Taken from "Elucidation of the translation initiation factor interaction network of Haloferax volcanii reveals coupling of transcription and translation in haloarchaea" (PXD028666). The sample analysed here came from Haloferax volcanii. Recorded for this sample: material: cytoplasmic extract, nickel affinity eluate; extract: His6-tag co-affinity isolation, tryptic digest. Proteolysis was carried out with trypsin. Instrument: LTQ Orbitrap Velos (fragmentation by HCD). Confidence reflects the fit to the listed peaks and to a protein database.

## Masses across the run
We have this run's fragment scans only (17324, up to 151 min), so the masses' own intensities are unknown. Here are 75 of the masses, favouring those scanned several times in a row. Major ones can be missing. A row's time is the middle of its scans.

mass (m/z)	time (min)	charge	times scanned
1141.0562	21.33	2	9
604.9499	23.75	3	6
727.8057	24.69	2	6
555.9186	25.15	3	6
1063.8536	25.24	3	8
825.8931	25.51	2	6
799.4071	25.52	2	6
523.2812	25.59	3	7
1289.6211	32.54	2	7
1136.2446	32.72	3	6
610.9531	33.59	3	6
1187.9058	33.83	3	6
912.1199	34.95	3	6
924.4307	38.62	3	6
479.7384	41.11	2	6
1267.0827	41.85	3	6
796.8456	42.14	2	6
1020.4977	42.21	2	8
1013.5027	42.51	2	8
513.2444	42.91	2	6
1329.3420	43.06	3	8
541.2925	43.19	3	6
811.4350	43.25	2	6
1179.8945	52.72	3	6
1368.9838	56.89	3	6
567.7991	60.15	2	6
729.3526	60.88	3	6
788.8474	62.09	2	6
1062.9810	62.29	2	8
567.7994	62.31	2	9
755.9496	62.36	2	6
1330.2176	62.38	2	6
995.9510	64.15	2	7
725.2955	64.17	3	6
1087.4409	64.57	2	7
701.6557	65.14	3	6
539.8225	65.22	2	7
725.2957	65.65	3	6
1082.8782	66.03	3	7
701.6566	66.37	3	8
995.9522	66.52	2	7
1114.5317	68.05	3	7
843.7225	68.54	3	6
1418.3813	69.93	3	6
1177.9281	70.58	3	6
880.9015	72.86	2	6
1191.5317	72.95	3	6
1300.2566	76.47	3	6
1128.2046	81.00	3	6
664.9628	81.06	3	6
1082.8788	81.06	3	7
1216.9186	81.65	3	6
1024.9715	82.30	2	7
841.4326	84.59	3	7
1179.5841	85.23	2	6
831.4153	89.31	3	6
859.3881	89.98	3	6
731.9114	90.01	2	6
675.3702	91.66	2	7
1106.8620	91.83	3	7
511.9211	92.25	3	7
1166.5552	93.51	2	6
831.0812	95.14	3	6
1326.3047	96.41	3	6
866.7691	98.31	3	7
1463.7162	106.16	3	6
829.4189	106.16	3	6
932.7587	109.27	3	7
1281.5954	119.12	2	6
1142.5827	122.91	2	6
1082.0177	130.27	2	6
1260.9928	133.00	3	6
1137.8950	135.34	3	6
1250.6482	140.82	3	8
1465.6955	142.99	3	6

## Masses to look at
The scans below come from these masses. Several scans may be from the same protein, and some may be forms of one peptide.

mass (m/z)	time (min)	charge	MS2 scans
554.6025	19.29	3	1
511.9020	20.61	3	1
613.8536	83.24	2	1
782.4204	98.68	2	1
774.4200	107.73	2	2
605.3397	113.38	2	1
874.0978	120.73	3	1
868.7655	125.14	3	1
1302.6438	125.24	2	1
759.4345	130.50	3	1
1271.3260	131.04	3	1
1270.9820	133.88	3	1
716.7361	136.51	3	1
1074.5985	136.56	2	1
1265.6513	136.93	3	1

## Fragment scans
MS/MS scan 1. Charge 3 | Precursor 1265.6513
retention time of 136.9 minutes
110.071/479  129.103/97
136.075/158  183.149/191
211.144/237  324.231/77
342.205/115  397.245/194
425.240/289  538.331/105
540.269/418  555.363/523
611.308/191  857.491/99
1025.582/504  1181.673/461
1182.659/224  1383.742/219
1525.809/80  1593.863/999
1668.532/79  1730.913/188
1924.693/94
Labelled peaks:
y5+	555.363
y9+	1025.582
y11+ +GV	1181.673
y13+ +SD	1383.742
y15+ +PI	1593.863
y16+ +H	1730.913
b4+	425.240
b5+ +D	540.269
b6+ +A	611.308
y5-NH3+	538.331
a4+	397.245
internal PI-CO	183.149
internal PI	211.144
internal PII	324.231
internal LLD	342.205
Imm-H	110.071
Imm-Y	136.075
Plausible peptides:
1. (pyro)-QSLLDAPIIEKGDYEYFVHPISDGVPMLEPGLLR (high)

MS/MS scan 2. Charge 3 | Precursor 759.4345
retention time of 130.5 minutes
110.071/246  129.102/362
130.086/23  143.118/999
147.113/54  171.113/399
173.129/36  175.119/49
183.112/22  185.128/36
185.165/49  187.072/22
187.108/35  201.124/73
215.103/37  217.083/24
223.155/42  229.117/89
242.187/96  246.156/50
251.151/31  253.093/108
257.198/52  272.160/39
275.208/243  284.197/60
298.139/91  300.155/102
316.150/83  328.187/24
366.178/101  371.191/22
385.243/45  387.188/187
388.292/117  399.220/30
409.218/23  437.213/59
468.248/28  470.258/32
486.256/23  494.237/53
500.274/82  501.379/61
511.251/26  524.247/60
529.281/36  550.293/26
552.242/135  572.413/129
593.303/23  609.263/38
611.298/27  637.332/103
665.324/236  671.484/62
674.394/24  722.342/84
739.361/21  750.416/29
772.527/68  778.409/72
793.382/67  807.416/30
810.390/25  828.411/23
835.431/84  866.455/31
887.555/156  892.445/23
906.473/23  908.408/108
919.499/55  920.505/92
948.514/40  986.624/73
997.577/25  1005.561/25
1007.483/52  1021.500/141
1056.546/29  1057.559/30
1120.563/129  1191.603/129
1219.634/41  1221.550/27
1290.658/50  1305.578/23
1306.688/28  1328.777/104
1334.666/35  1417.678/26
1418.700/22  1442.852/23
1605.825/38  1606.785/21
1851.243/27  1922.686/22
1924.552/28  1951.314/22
Labelled peaks:
y1+ +K	147.113
y2+ +K	275.208
y3+ +I	388.292
y4+ +I	501.379
y5+ +A	572.413
y6+ +V	671.484
y7+ +T	772.527
y8+ +D	887.555
y9+ +V	986.624
y13+	1328.777
b2+ +AV	171.113
b3+ +L	284.197
b4+ +D	399.220
b5+ +A	470.258
b8+ +LDH	835.431
b9+ +I	948.514
b12+ +GAD	1191.603
b13+ +V	1290.658
b16+ +VDT	1605.825
y1-H2O+	129.102
y1-NH3+	130.086
y2-H2O+	257.198
b8-H2O++	409.218
a2+	143.118
internal TV-CO	173.129
internal TV-H2O	183.112
internal AL	185.128
internal DA	187.072
internal DV-CO	187.108
internal TV	201.124
internal DV	215.103
internal DT	217.083
internal HI-CO	223.155
internal LD	229.117
internal IK	242.187
internal HI	251.151
internal DH	253.093
internal TVA	272.160
internal VDT-H2O	298.139
internal LDA	300.155
internal VDT	316.150
internal VLD	328.187
internal LDH	366.178
internal TVAI	385.243
internal DTVA	387.188
internal ALDH	437.213
Imm-H	110.071
Plausible peptides:
1. AVLDALDHIGADVVDTVAIIKK (very high)

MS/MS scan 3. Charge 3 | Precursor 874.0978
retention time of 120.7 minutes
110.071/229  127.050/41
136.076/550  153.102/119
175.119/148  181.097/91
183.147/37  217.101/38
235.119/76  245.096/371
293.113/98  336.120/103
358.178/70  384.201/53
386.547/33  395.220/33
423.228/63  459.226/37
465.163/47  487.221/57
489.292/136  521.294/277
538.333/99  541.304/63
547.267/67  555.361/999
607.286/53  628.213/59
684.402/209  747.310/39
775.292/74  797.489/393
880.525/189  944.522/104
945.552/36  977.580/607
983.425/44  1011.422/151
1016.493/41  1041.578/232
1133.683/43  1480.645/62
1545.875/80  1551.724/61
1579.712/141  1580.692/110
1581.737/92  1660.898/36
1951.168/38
Labelled peaks:
y1+ +R	175.119
y5+	555.361
y6+ +E	684.402
y7+ +L	797.489
y8+ +M(ox)	944.522
y9+ +P	1041.578
y9++	521.294
b3+ +GDY	336.120
b4+ +E	465.163
b6+ +YF	775.292
b8+ +VH	1011.422
b13+	1480.645
b14+ +V	1579.712
y5-NH3+	538.333
y8-CH4SO+	880.525
y9-CH4SO+	977.580
y9-CH4SO++	489.292
y15-CH4SO+	1545.875
a8+	983.425
internal PM(ox)-CO	217.101
internal HP	235.119
internal PM(ox)	245.096
internal YE	293.113
internal PM(ox)L	358.178
internal FVH	384.201
internal PM(ox)LE	487.221
internal YFVH	547.267
Imm-H	110.071
Imm-Y	136.076
Plausible peptides:
1. GDYEYFVHPISDGVPM(ox)LEPGLLR (very high)

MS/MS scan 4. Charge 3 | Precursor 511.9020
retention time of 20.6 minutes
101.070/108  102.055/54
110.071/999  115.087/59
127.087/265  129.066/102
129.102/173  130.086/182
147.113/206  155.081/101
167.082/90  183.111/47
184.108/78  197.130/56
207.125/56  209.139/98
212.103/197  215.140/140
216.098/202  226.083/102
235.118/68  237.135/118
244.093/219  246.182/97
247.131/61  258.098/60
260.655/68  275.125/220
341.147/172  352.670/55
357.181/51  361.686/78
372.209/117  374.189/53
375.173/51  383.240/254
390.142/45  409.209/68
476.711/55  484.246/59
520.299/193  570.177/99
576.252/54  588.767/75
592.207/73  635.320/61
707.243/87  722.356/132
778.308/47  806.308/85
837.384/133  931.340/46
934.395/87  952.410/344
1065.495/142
Labelled peaks:
y1+ +K	147.113
y2+ +V	246.182
y3+ +H	383.240
y4+ +H	520.299
y4++	260.655
y5+ +D	635.320
y6+ +S	722.356
y6++	361.686
y7+ +D	837.384
y8+ +D	952.410
y8++	476.711
y9+ +L	1065.495
b2+ +AG	129.066
y1-H2O+	129.102
y1-NH3+	130.086
y8-H2O+	934.395
y10-H2O++	588.767
a2+	101.070
internal GP-CO	127.087
internal GP	155.081
internal PN-CO	184.108
internal HV-CO	209.139
internal PN	212.103
internal NE-CO	216.098
internal NE-H2O	226.083
internal HV	237.135
internal NE	244.093
internal HH-CO	247.131
internal HH	275.125
internal PNE	341.147
Imm-E	102.055
Imm-H	110.071
Plausible peptides:
1. AGPNELDDSDHHVK (very high)

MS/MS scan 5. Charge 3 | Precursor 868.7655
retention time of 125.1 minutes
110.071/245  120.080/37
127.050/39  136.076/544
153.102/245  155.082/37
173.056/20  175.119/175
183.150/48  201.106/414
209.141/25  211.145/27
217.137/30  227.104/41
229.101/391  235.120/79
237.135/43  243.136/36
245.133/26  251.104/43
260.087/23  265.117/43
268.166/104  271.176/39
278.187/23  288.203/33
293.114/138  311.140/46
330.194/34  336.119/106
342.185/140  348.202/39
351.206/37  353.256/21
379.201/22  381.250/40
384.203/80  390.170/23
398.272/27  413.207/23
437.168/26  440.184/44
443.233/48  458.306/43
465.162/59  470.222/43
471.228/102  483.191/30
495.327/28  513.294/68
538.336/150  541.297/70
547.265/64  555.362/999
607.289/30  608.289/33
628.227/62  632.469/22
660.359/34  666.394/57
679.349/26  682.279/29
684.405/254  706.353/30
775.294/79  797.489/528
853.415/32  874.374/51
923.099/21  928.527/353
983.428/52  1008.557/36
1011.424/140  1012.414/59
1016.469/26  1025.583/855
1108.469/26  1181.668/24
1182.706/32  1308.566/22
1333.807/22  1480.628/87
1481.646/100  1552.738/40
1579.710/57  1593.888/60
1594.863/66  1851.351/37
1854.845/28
Relative to scan 3, this peptide measures about 16.00 Da lighter. The peaks in common include that scan's b6+, b8+, b13+, b14+, y1+, y5+, y6+ and y7+. Shifted by that mass, divided by the ion's charge: that scan's y8+ to 928.527, y9+ to 1025.583, y9++ to 513.294.
Labelled peaks:
y1+ +R	175.119
y2+ +L	288.203
y4+ +GL	458.306
y5+ +P	555.362
y5++	278.187
y6+ +E	684.405
y7+ +L	797.489
y8+ +M	928.527
y9+ +P	1025.583
y9++	513.294
y11+ +GV	1181.668
b2+ +GD	173.056
b3+ +Y	336.119
b4+ +E	465.162
b5+ +Y	628.227
b6+ +F	775.294
b8+ +VH	1011.424
b9+ +P	1108.469
b13+	1480.628
b14+ +V	1579.710
y2-NH3+	271.176
y5-NH3+	538.336
y6-H2O+	666.394
y9-NH3+	1008.557
b18-H2O++	1016.469
a4+	437.168
a8+	983.428
internal PG	155.082
internal PI-CO	183.150
internal PM-CO	201.106
internal VH-CO	209.141
internal PI	211.145
internal ML-CO	217.137
internal EP	227.104
internal PM	229.101
internal HP	235.120
internal VH	237.135
internal LE	243.136
internal ML	245.133
internal SDG	260.087
internal YE-CO	265.117
internal PGL	268.166
internal YE	293.114
internal YF	311.140
internal PML	342.185
internal HPI	348.202
internal PGLL	381.250
internal FVH	384.203
internal EYF	440.184
internal PISDG	470.222
internal PMLE	471.228
internal YFVH	547.265
Imm-H	110.071
Imm-F	120.080
Imm-Y	136.076
Plausible peptides:
1. GDYEYFVHPISDGVPMLEPGLLR (very high)

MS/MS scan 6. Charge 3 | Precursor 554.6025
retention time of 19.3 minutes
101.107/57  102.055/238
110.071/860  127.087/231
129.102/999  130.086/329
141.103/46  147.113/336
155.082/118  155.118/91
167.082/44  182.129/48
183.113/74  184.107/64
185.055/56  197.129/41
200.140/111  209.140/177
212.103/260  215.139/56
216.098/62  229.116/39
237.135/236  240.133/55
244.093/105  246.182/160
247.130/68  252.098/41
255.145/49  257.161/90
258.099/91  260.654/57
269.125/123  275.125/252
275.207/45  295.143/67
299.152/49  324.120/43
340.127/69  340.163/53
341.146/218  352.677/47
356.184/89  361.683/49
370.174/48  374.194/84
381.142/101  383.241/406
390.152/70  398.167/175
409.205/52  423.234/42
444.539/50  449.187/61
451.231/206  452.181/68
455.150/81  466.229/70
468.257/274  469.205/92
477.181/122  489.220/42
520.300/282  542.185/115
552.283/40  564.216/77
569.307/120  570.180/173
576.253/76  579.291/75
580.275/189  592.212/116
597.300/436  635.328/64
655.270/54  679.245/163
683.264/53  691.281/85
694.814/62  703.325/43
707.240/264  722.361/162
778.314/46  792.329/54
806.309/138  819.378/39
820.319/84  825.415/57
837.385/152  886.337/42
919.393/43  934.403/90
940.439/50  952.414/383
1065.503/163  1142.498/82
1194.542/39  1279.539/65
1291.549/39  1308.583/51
Relative to scan 4, this peptide measures about 128.10 Da heavier. The peaks in common include that scan's y4+, y4++, y5+, y6+, y6++, y7+, y8+ and y9+. Moved by the same mass: that scan's b2+ to 257.161 (b3+ here).
Labelled peaks:
y1+ +K	147.113
y2+ +V	246.182
y3+ +H	383.241
y4+ +H	520.300
y4++	260.654
y5+ +D	635.328
y6+ +S	722.361
y6++	361.683
y7+ +D	837.385
y8+ +D	952.414
y9+ +L	1065.503
y10+ +E	1194.542
y11+ +N	1308.583
y12++ +P	703.325
b2+ +KA	200.140
b3+ +G	257.161
b5+ +PN	468.257
b6+ +E	597.300
b6++	299.152
b8+ +LD	825.415
b9+ +D	940.439
b11+ +SD	1142.498
y1-H2O+	129.102
y1-NH3+	130.086
y6-H2O++	352.677
y7-H2O+	819.378
y8-H2O+	934.403
y11-NH3+	1291.549
y12-NH3++	694.814
b2-H2O+	182.129
b2-NH3+	183.113
b3-NH3+	240.133
b5-NH3+	451.231
b6-H2O+	579.291
b6-NH3+	580.275
a1+	101.107
a6+	569.307
internal GP-CO	127.087
internal GP	155.082
internal PN-CO	184.107
internal HV-CO	209.140
internal PN	212.103
internal NE-CO	216.098
internal LD	229.116
internal HV	237.135
internal NE	244.093
internal HH-CO	247.130
internal GPN	269.125
internal HH	275.125
internal SDH	340.127
internal AGPN	340.163
internal PNE	341.146
internal HHV	374.194
internal DHH	390.152
internal GPNE	398.167
internal DSDH	455.150
internal SDHH	477.181
internal DHHV	489.220
Imm-E	102.055
Imm-H	110.071
Plausible peptides:
1. KAGPNELDDSDHHVK (very high)

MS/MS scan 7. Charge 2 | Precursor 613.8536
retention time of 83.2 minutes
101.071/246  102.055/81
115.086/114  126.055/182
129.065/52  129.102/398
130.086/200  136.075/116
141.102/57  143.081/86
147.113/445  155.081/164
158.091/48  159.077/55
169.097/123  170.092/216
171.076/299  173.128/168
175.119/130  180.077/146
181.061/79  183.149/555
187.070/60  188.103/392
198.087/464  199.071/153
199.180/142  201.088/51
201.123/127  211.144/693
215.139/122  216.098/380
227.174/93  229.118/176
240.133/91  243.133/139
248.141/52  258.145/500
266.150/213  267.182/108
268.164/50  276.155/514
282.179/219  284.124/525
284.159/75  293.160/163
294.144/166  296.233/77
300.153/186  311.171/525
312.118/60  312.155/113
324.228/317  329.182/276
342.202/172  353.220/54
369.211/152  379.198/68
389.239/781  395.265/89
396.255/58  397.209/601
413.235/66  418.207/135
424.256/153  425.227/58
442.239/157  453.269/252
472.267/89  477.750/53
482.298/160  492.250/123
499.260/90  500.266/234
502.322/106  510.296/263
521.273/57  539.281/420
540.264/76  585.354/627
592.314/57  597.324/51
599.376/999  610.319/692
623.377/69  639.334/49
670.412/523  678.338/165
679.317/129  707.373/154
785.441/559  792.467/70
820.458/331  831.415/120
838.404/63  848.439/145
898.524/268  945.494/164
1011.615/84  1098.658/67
Labelled peaks:
y1+ +K	147.113
y2+ +E	276.155
y3+ +I	389.239
y4+ +I	502.322
y5+ +P	599.376
y6+ +A	670.412
y7+ +D	785.441
y8+ +L	898.524
y9+ +L	1011.615
b2+ +QS	216.098
b3+ +L	329.182
y1-H2O+	129.102
y1-NH3+	130.086
y2-H2O+	258.145
b2-H2O+	198.087
b2-NH3+	199.071
b3-H2O+	311.171
b3-NH3+	312.155
b4-H2O+	424.256
b5-H2O+	539.281
b5-NH3+	540.264
b6-H2O+	610.319
b7-H2O+	707.373
b8-H2O+	820.458
a1+	101.071
a2+	188.103
internal AP-CO	141.102
internal DA-CO	159.077
internal AP	169.097
internal SL-CO	173.128
internal PI-CO	183.149
internal DA	187.070
internal LL-CO	199.180
internal SL	201.123
internal PI	211.144
internal IE-CO	215.139
internal LL	227.174
internal LD	229.118
internal IE	243.133
internal API	282.179
internal DAP	284.124
internal LDA	300.153
internal PII	324.228
internal LLD	342.202
internal APII	395.265
internal LDAP	397.209
internal PIIE	453.269
Imm-E	102.055
Plausible peptides:
1. QSLLDAPIIEK (very high)

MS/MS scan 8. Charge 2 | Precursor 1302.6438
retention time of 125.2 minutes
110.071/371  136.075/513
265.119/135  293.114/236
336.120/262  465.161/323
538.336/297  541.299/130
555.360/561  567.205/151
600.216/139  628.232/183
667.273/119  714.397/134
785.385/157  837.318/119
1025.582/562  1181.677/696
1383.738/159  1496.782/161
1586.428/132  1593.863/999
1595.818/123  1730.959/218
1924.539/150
Same neutral mass as scan 5, at another charge and at about the same time. The peaks in common include that scan's b3+, b4+, b5+, y5+, y9+ and y11+.
Labelled peaks:
y5+	555.360
y9+	1025.582
y11+ +GV	1181.677
y13+ +SD	1383.738
y15+ +PI	1593.863
y16+ +H	1730.959
b3+ +GDY	336.120
b4+ +E	465.161
b5+ +Y	628.232
y5-NH3+	538.336
internal YE-CO	265.119
internal YE	293.114
Imm-H	110.071
Imm-Y	136.075
Plausible peptides:
1. GDYEYFVHPISDGVPMLEPGLLR (high)

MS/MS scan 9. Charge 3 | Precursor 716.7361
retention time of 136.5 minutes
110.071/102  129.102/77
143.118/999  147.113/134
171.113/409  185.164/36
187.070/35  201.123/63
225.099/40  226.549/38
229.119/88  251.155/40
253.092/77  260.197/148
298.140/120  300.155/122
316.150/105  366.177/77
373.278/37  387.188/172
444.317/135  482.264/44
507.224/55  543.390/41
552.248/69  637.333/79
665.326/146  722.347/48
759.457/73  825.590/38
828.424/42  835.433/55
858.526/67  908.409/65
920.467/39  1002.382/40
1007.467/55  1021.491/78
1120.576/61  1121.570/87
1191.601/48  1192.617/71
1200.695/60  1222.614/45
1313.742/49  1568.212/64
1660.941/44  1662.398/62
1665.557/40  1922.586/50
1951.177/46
Against scan 2, this peptide measures about 128.10 Da lighter. Recurring here: that scan's b2+, b8+, b12+ and y1+. Shifted by that mass: scan 2's y3+ to 260.197 (y2+ here), y4+ to 373.278 (y3+ here), y5+ to 444.317 (y4+ here), y6+ to 543.390 (y5+ here), y8+ to 759.457 (y7+ here).
Labelled peaks:
y1+ +K	147.113
y2+ +I	260.197
y3+ +I	373.278
y4+ +A	444.317
y5+ +V	543.390
y7+ +DT	759.457
y8+ +V	858.526
y12+	1200.695
y13+ +I	1313.742
b2+ +AV	171.113
b8+	835.433
b12+	1191.601
y1-H2O+	129.102
y16-H2O+	1660.941
a2+	143.118
internal DA	187.070
internal TV	201.123
internal DH-CO	225.099
internal LD	229.119
internal DH	253.092
internal VDT-H2O	298.140
internal LDA	300.155
internal VDT	316.150
internal LDH	366.177
internal DTVA	387.188
Imm-H	110.071
Plausible peptides:
1. AVLDALDHIGADVVDTVAIIK (very high)

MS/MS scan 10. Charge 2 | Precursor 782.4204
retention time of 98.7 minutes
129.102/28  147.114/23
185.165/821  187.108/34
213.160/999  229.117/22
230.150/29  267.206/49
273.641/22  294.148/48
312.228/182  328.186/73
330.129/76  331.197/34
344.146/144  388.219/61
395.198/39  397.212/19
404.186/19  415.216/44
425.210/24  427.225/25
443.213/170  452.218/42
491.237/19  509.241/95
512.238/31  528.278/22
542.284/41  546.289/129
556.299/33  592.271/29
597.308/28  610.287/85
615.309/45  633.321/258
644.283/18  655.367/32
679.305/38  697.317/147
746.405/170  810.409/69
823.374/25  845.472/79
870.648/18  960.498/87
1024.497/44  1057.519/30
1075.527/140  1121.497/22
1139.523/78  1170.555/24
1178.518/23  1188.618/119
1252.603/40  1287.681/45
Labelled peaks:
y1+ +K	147.114
y2+ +M(ox)	294.148
y3+ +T	395.198
y4+ +G	452.218
y5+ +G	509.241
y6+ +T	610.287
y7+ +S	697.317
y8+ +L	810.409
y10+ +DV	1024.497
y11+ +D	1139.523
y12+ +L	1252.603
b2+ +VL	213.160
b3+ +V	312.228
b6+ +LDD	655.367
y1-H2O+	129.102
y2-CH4SO+	230.150
y3-CH4SO+	331.197
y4-CH4SO+	388.219
y5-H2O+	491.237
y6-CH4SO+	546.289
y6-H2O+	592.271
y7-CH4SO+	633.321
y7-H2O+	679.305
y8-CH4SO+	746.405
y9-CH4SO+	845.472
y10-CH4SO+	960.498
y11-CH4SO+	1075.527
y11-H2O+	1121.497
y12-CH4SO+	1188.618
y13-CH4SO+	1287.681
a2+	185.165
internal LD	229.117
internal VLD	328.186
internal DDV	330.129
internal LDD	344.146
internal DVLS	415.216
internal VLDD	443.213
Plausible peptides:
1. VLVLDDVLSTGGTM(ox)K (very high)

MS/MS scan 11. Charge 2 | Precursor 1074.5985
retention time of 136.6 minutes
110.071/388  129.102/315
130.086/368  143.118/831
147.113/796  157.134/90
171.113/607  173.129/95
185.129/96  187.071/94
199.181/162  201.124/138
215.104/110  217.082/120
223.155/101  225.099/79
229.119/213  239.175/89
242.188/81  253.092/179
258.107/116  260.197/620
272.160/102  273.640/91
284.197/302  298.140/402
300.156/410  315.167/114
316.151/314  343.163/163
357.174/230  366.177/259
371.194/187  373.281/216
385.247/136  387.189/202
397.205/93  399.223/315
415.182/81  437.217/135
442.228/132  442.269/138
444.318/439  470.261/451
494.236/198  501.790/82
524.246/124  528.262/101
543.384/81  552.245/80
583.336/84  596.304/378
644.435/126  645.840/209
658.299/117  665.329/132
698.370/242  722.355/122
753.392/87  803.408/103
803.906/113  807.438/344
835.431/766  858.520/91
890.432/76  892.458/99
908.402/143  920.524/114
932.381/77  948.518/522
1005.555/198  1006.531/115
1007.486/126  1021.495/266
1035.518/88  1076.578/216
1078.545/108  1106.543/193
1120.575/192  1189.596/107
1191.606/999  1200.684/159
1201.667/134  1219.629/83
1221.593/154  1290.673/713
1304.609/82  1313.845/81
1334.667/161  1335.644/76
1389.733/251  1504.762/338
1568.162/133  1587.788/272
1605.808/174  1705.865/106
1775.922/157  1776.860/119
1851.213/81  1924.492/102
Same neutral mass as scan 9, at another charge and at about the same time. Recurring here: that scan's b12+, y1+, y2+, y3+, y4+, y5+, y8+ and y12+.
Labelled peaks:
y1+ +K	147.113
y2+ +I	260.197
y3+ +I	373.281
y4+ +A	444.318
y5+ +V	543.384
y6+ +T	644.435
y8+ +VD	858.520
y12+	1200.684
b2+ +AV	171.113
b3+ +L	284.197
b4+ +D	399.223
b5+ +A	470.261
b6+ +L	583.336
b7+ +D	698.370
b8+ +H	835.431
b9+ +I	948.518
b11+ +GA	1076.578
b12+ +D	1191.606
b12++	596.304
b13+ +V	1290.673
b13++	645.840
b14+ +V	1389.733
b15+ +D	1504.762
b16+ +T	1605.808
b16++	803.408
b18+ +VA	1775.922
y1-H2O+	129.102
y1-NH3+	130.086
y2-H2O+	242.188
b16-H2O+	1587.788
a2+	143.118
a5+	442.269
a8+	807.438
a9+	920.524
internal AL-CO	157.134
internal TV-CO	173.129
internal AL	185.129
internal DA	187.071
internal TV	201.124
internal DV	215.104
internal DT	217.082
internal DH-CO	225.099
internal LD	229.119
internal DH	253.092
internal TVA	272.160
internal VDT-H2O	298.140
internal LDA	300.156
internal VDT	316.151
internal GADV	343.163
internal IGAD	357.174
internal LDH	366.177
internal TVAI	385.247
internal DTVA	387.189
internal DALD	415.182
internal ALDH	437.217
Imm-H	110.071
b16++ isotope	803.906
Plausible peptides:
1. AVLDALDHIGADVVDTVAIIK (very high)

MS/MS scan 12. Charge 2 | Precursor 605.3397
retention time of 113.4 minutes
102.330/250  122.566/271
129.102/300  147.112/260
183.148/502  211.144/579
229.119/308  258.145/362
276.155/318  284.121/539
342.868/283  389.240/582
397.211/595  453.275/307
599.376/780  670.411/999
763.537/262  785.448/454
Relative to scan 7, the neutral mass is about 17.03 Da lighter. Shared peaks include that scan's y1+, y2+, y3+, y5+, y6+ and y7+.
Labelled peaks:
y1+ +K	147.112
y2+ +E	276.155
y3+ +I	389.240
y5+ +PI	599.376
y6+ +A	670.411
y7+ +D	785.448
y1-H2O+	129.102
y2-H2O+	258.145
internal PI-CO	183.148
internal PI	211.144
internal LD	229.119
internal LDAP	397.211
Plausible peptides:
1. (pyro)-QSLLDAPIIEK (very high)

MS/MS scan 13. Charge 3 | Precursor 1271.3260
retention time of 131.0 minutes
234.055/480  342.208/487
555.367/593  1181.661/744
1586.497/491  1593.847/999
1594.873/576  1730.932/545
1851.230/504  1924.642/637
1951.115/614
Compared with scan 1, the neutral mass is about 17.02 Da heavier. Shared peaks include that scan's y5+, y11+, y15+ and y16+.
Labelled peaks:
y5+	555.367
y11+	1181.661
y15+	1593.847
y16+ +H	1730.932
Plausible peptides:
1. QSLLDAPIIEKGDYEYFVHPISDGVPMLEPGLLR (low)

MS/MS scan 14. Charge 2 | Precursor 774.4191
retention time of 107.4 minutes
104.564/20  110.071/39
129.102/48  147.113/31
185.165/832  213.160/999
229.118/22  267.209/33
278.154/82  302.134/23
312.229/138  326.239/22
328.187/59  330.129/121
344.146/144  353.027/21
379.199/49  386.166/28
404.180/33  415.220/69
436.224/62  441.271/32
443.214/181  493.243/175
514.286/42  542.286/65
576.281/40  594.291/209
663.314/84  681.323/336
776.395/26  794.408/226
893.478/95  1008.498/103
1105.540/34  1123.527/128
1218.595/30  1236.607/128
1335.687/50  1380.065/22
Relative to scan 10, this peptide measures about 16.00 Da lighter. Shared peaks include scan 10's b2+, b3+ and y1+. Shifted by that mass: scan 10's y2+ to 278.154, y3+ to 379.199, y4+ to 436.224, y5+ to 493.243, y6+ to 594.291.
Labelled peaks:
y1+ +K	147.113
y2+ +M	278.154
y3+ +T	379.199
y4+ +G	436.224
y5+ +G	493.243
y6+ +T	594.291
y7+ +S	681.323
y8+ +L	794.408
y9+ +V	893.478
y10+ +D	1008.498
y11+ +D	1123.527
y12+ +L	1236.607
y13+ +V	1335.687
b2+ +VL	213.160
b3+ +V	312.229
y1-H2O+	129.102
y6-H2O+	576.281
y7-H2O+	663.314
y8-H2O+	776.395
y12-H2O+	1218.595
a2+	185.165
internal LD	229.118
internal VLD	328.187
internal DDV	330.129
internal LDD	344.146
internal DVLS	415.220
internal LVLD	441.271
internal VLDD	443.214
Plausible peptides:
1. VLVLDDVLSTGGTMK (very high)

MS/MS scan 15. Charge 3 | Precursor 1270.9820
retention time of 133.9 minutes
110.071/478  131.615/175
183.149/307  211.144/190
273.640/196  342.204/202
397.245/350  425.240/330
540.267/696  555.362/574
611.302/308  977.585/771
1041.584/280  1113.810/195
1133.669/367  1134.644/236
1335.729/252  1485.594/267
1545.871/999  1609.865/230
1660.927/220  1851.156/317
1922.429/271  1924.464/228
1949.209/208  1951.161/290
Compared with scan 1, the neutral mass is about 15.99 Da heavier. Recurring here: that scan's b4+, b5+, b6+ and y5+. Shifted by that mass: scan 1's y9+ to 1041.584, y15+ to 1609.865.
Labelled peaks:
y5+	555.362
y9+	1041.584
y15+	1609.865
b4+	425.240
b5+ +D	540.267
b6+ +A	611.302
y9-CH4SO+	977.585
y11-CH4SO+	1133.669
y13-CH4SO+	1335.729
y15-CH4SO+	1545.871
a4+	397.245
internal LLD	342.204
Imm-H	110.071
Plausible peptides:
1. (pyro)-QSLLDAPIIEKGDYEYFVHPISDGVPM(ox)LEPGLLR (low)

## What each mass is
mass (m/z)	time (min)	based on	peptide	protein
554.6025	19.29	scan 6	KAGPNELDDSDHHVK	HVO_1072
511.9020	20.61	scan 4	AGPNELDDSDHHVK	HVO_1072
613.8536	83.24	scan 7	QSLLDAPIIEK	HVO_1072
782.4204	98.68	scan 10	VLVLDDVLSTGGTM(ox)K	HVO_1072
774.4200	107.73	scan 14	VLVLDDVLSTGGTMK	HVO_1072
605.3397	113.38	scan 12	(pyro)-QSLLDAPIIEK	HVO_1072
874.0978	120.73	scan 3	GDYEYFVHPISDGVPM(ox)LEPGLLR	HVO_1072
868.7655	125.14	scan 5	GDYEYFVHPISDGVPMLEPGLLR	HVO_1072
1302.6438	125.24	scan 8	GDYEYFVHPISDGVPMLEPGLLR	HVO_1072
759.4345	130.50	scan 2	AVLDALDHIGADVVDTVAIIKK	HVO_1072
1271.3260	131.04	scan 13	QSLLDAPIIEKGDYEYFVHPISDGVPMLEPGLLR (uncertain)	HVO_1072, if the peptide is right
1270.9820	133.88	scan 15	(pyro)-QSLLDAPIIEKGDYEYFVHPISDGVPM(ox)LEPGLLR (uncertain)	HVO_1072, if the peptide is right
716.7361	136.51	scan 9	AVLDALDHIGADVVDTVAIIK	HVO_1072
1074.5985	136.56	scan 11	AVLDALDHIGADVVDTVAIIK	HVO_1072
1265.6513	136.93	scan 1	(pyro)-QSLLDAPIIEKGDYEYFVHPISDGVPMLEPGLLR	HVO_1072

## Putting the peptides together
- Scans 1, 2, 3, 4, 5, 6, 7, 8, 9, 10, 11, 12 and 14: 8 peptides of HGPRTase-like protein 1 (HVO_1072, D4GVR1). These scans cover residues 6-39 and 117-167 of its 188 residues. Scans 13 and 15 may belong here too.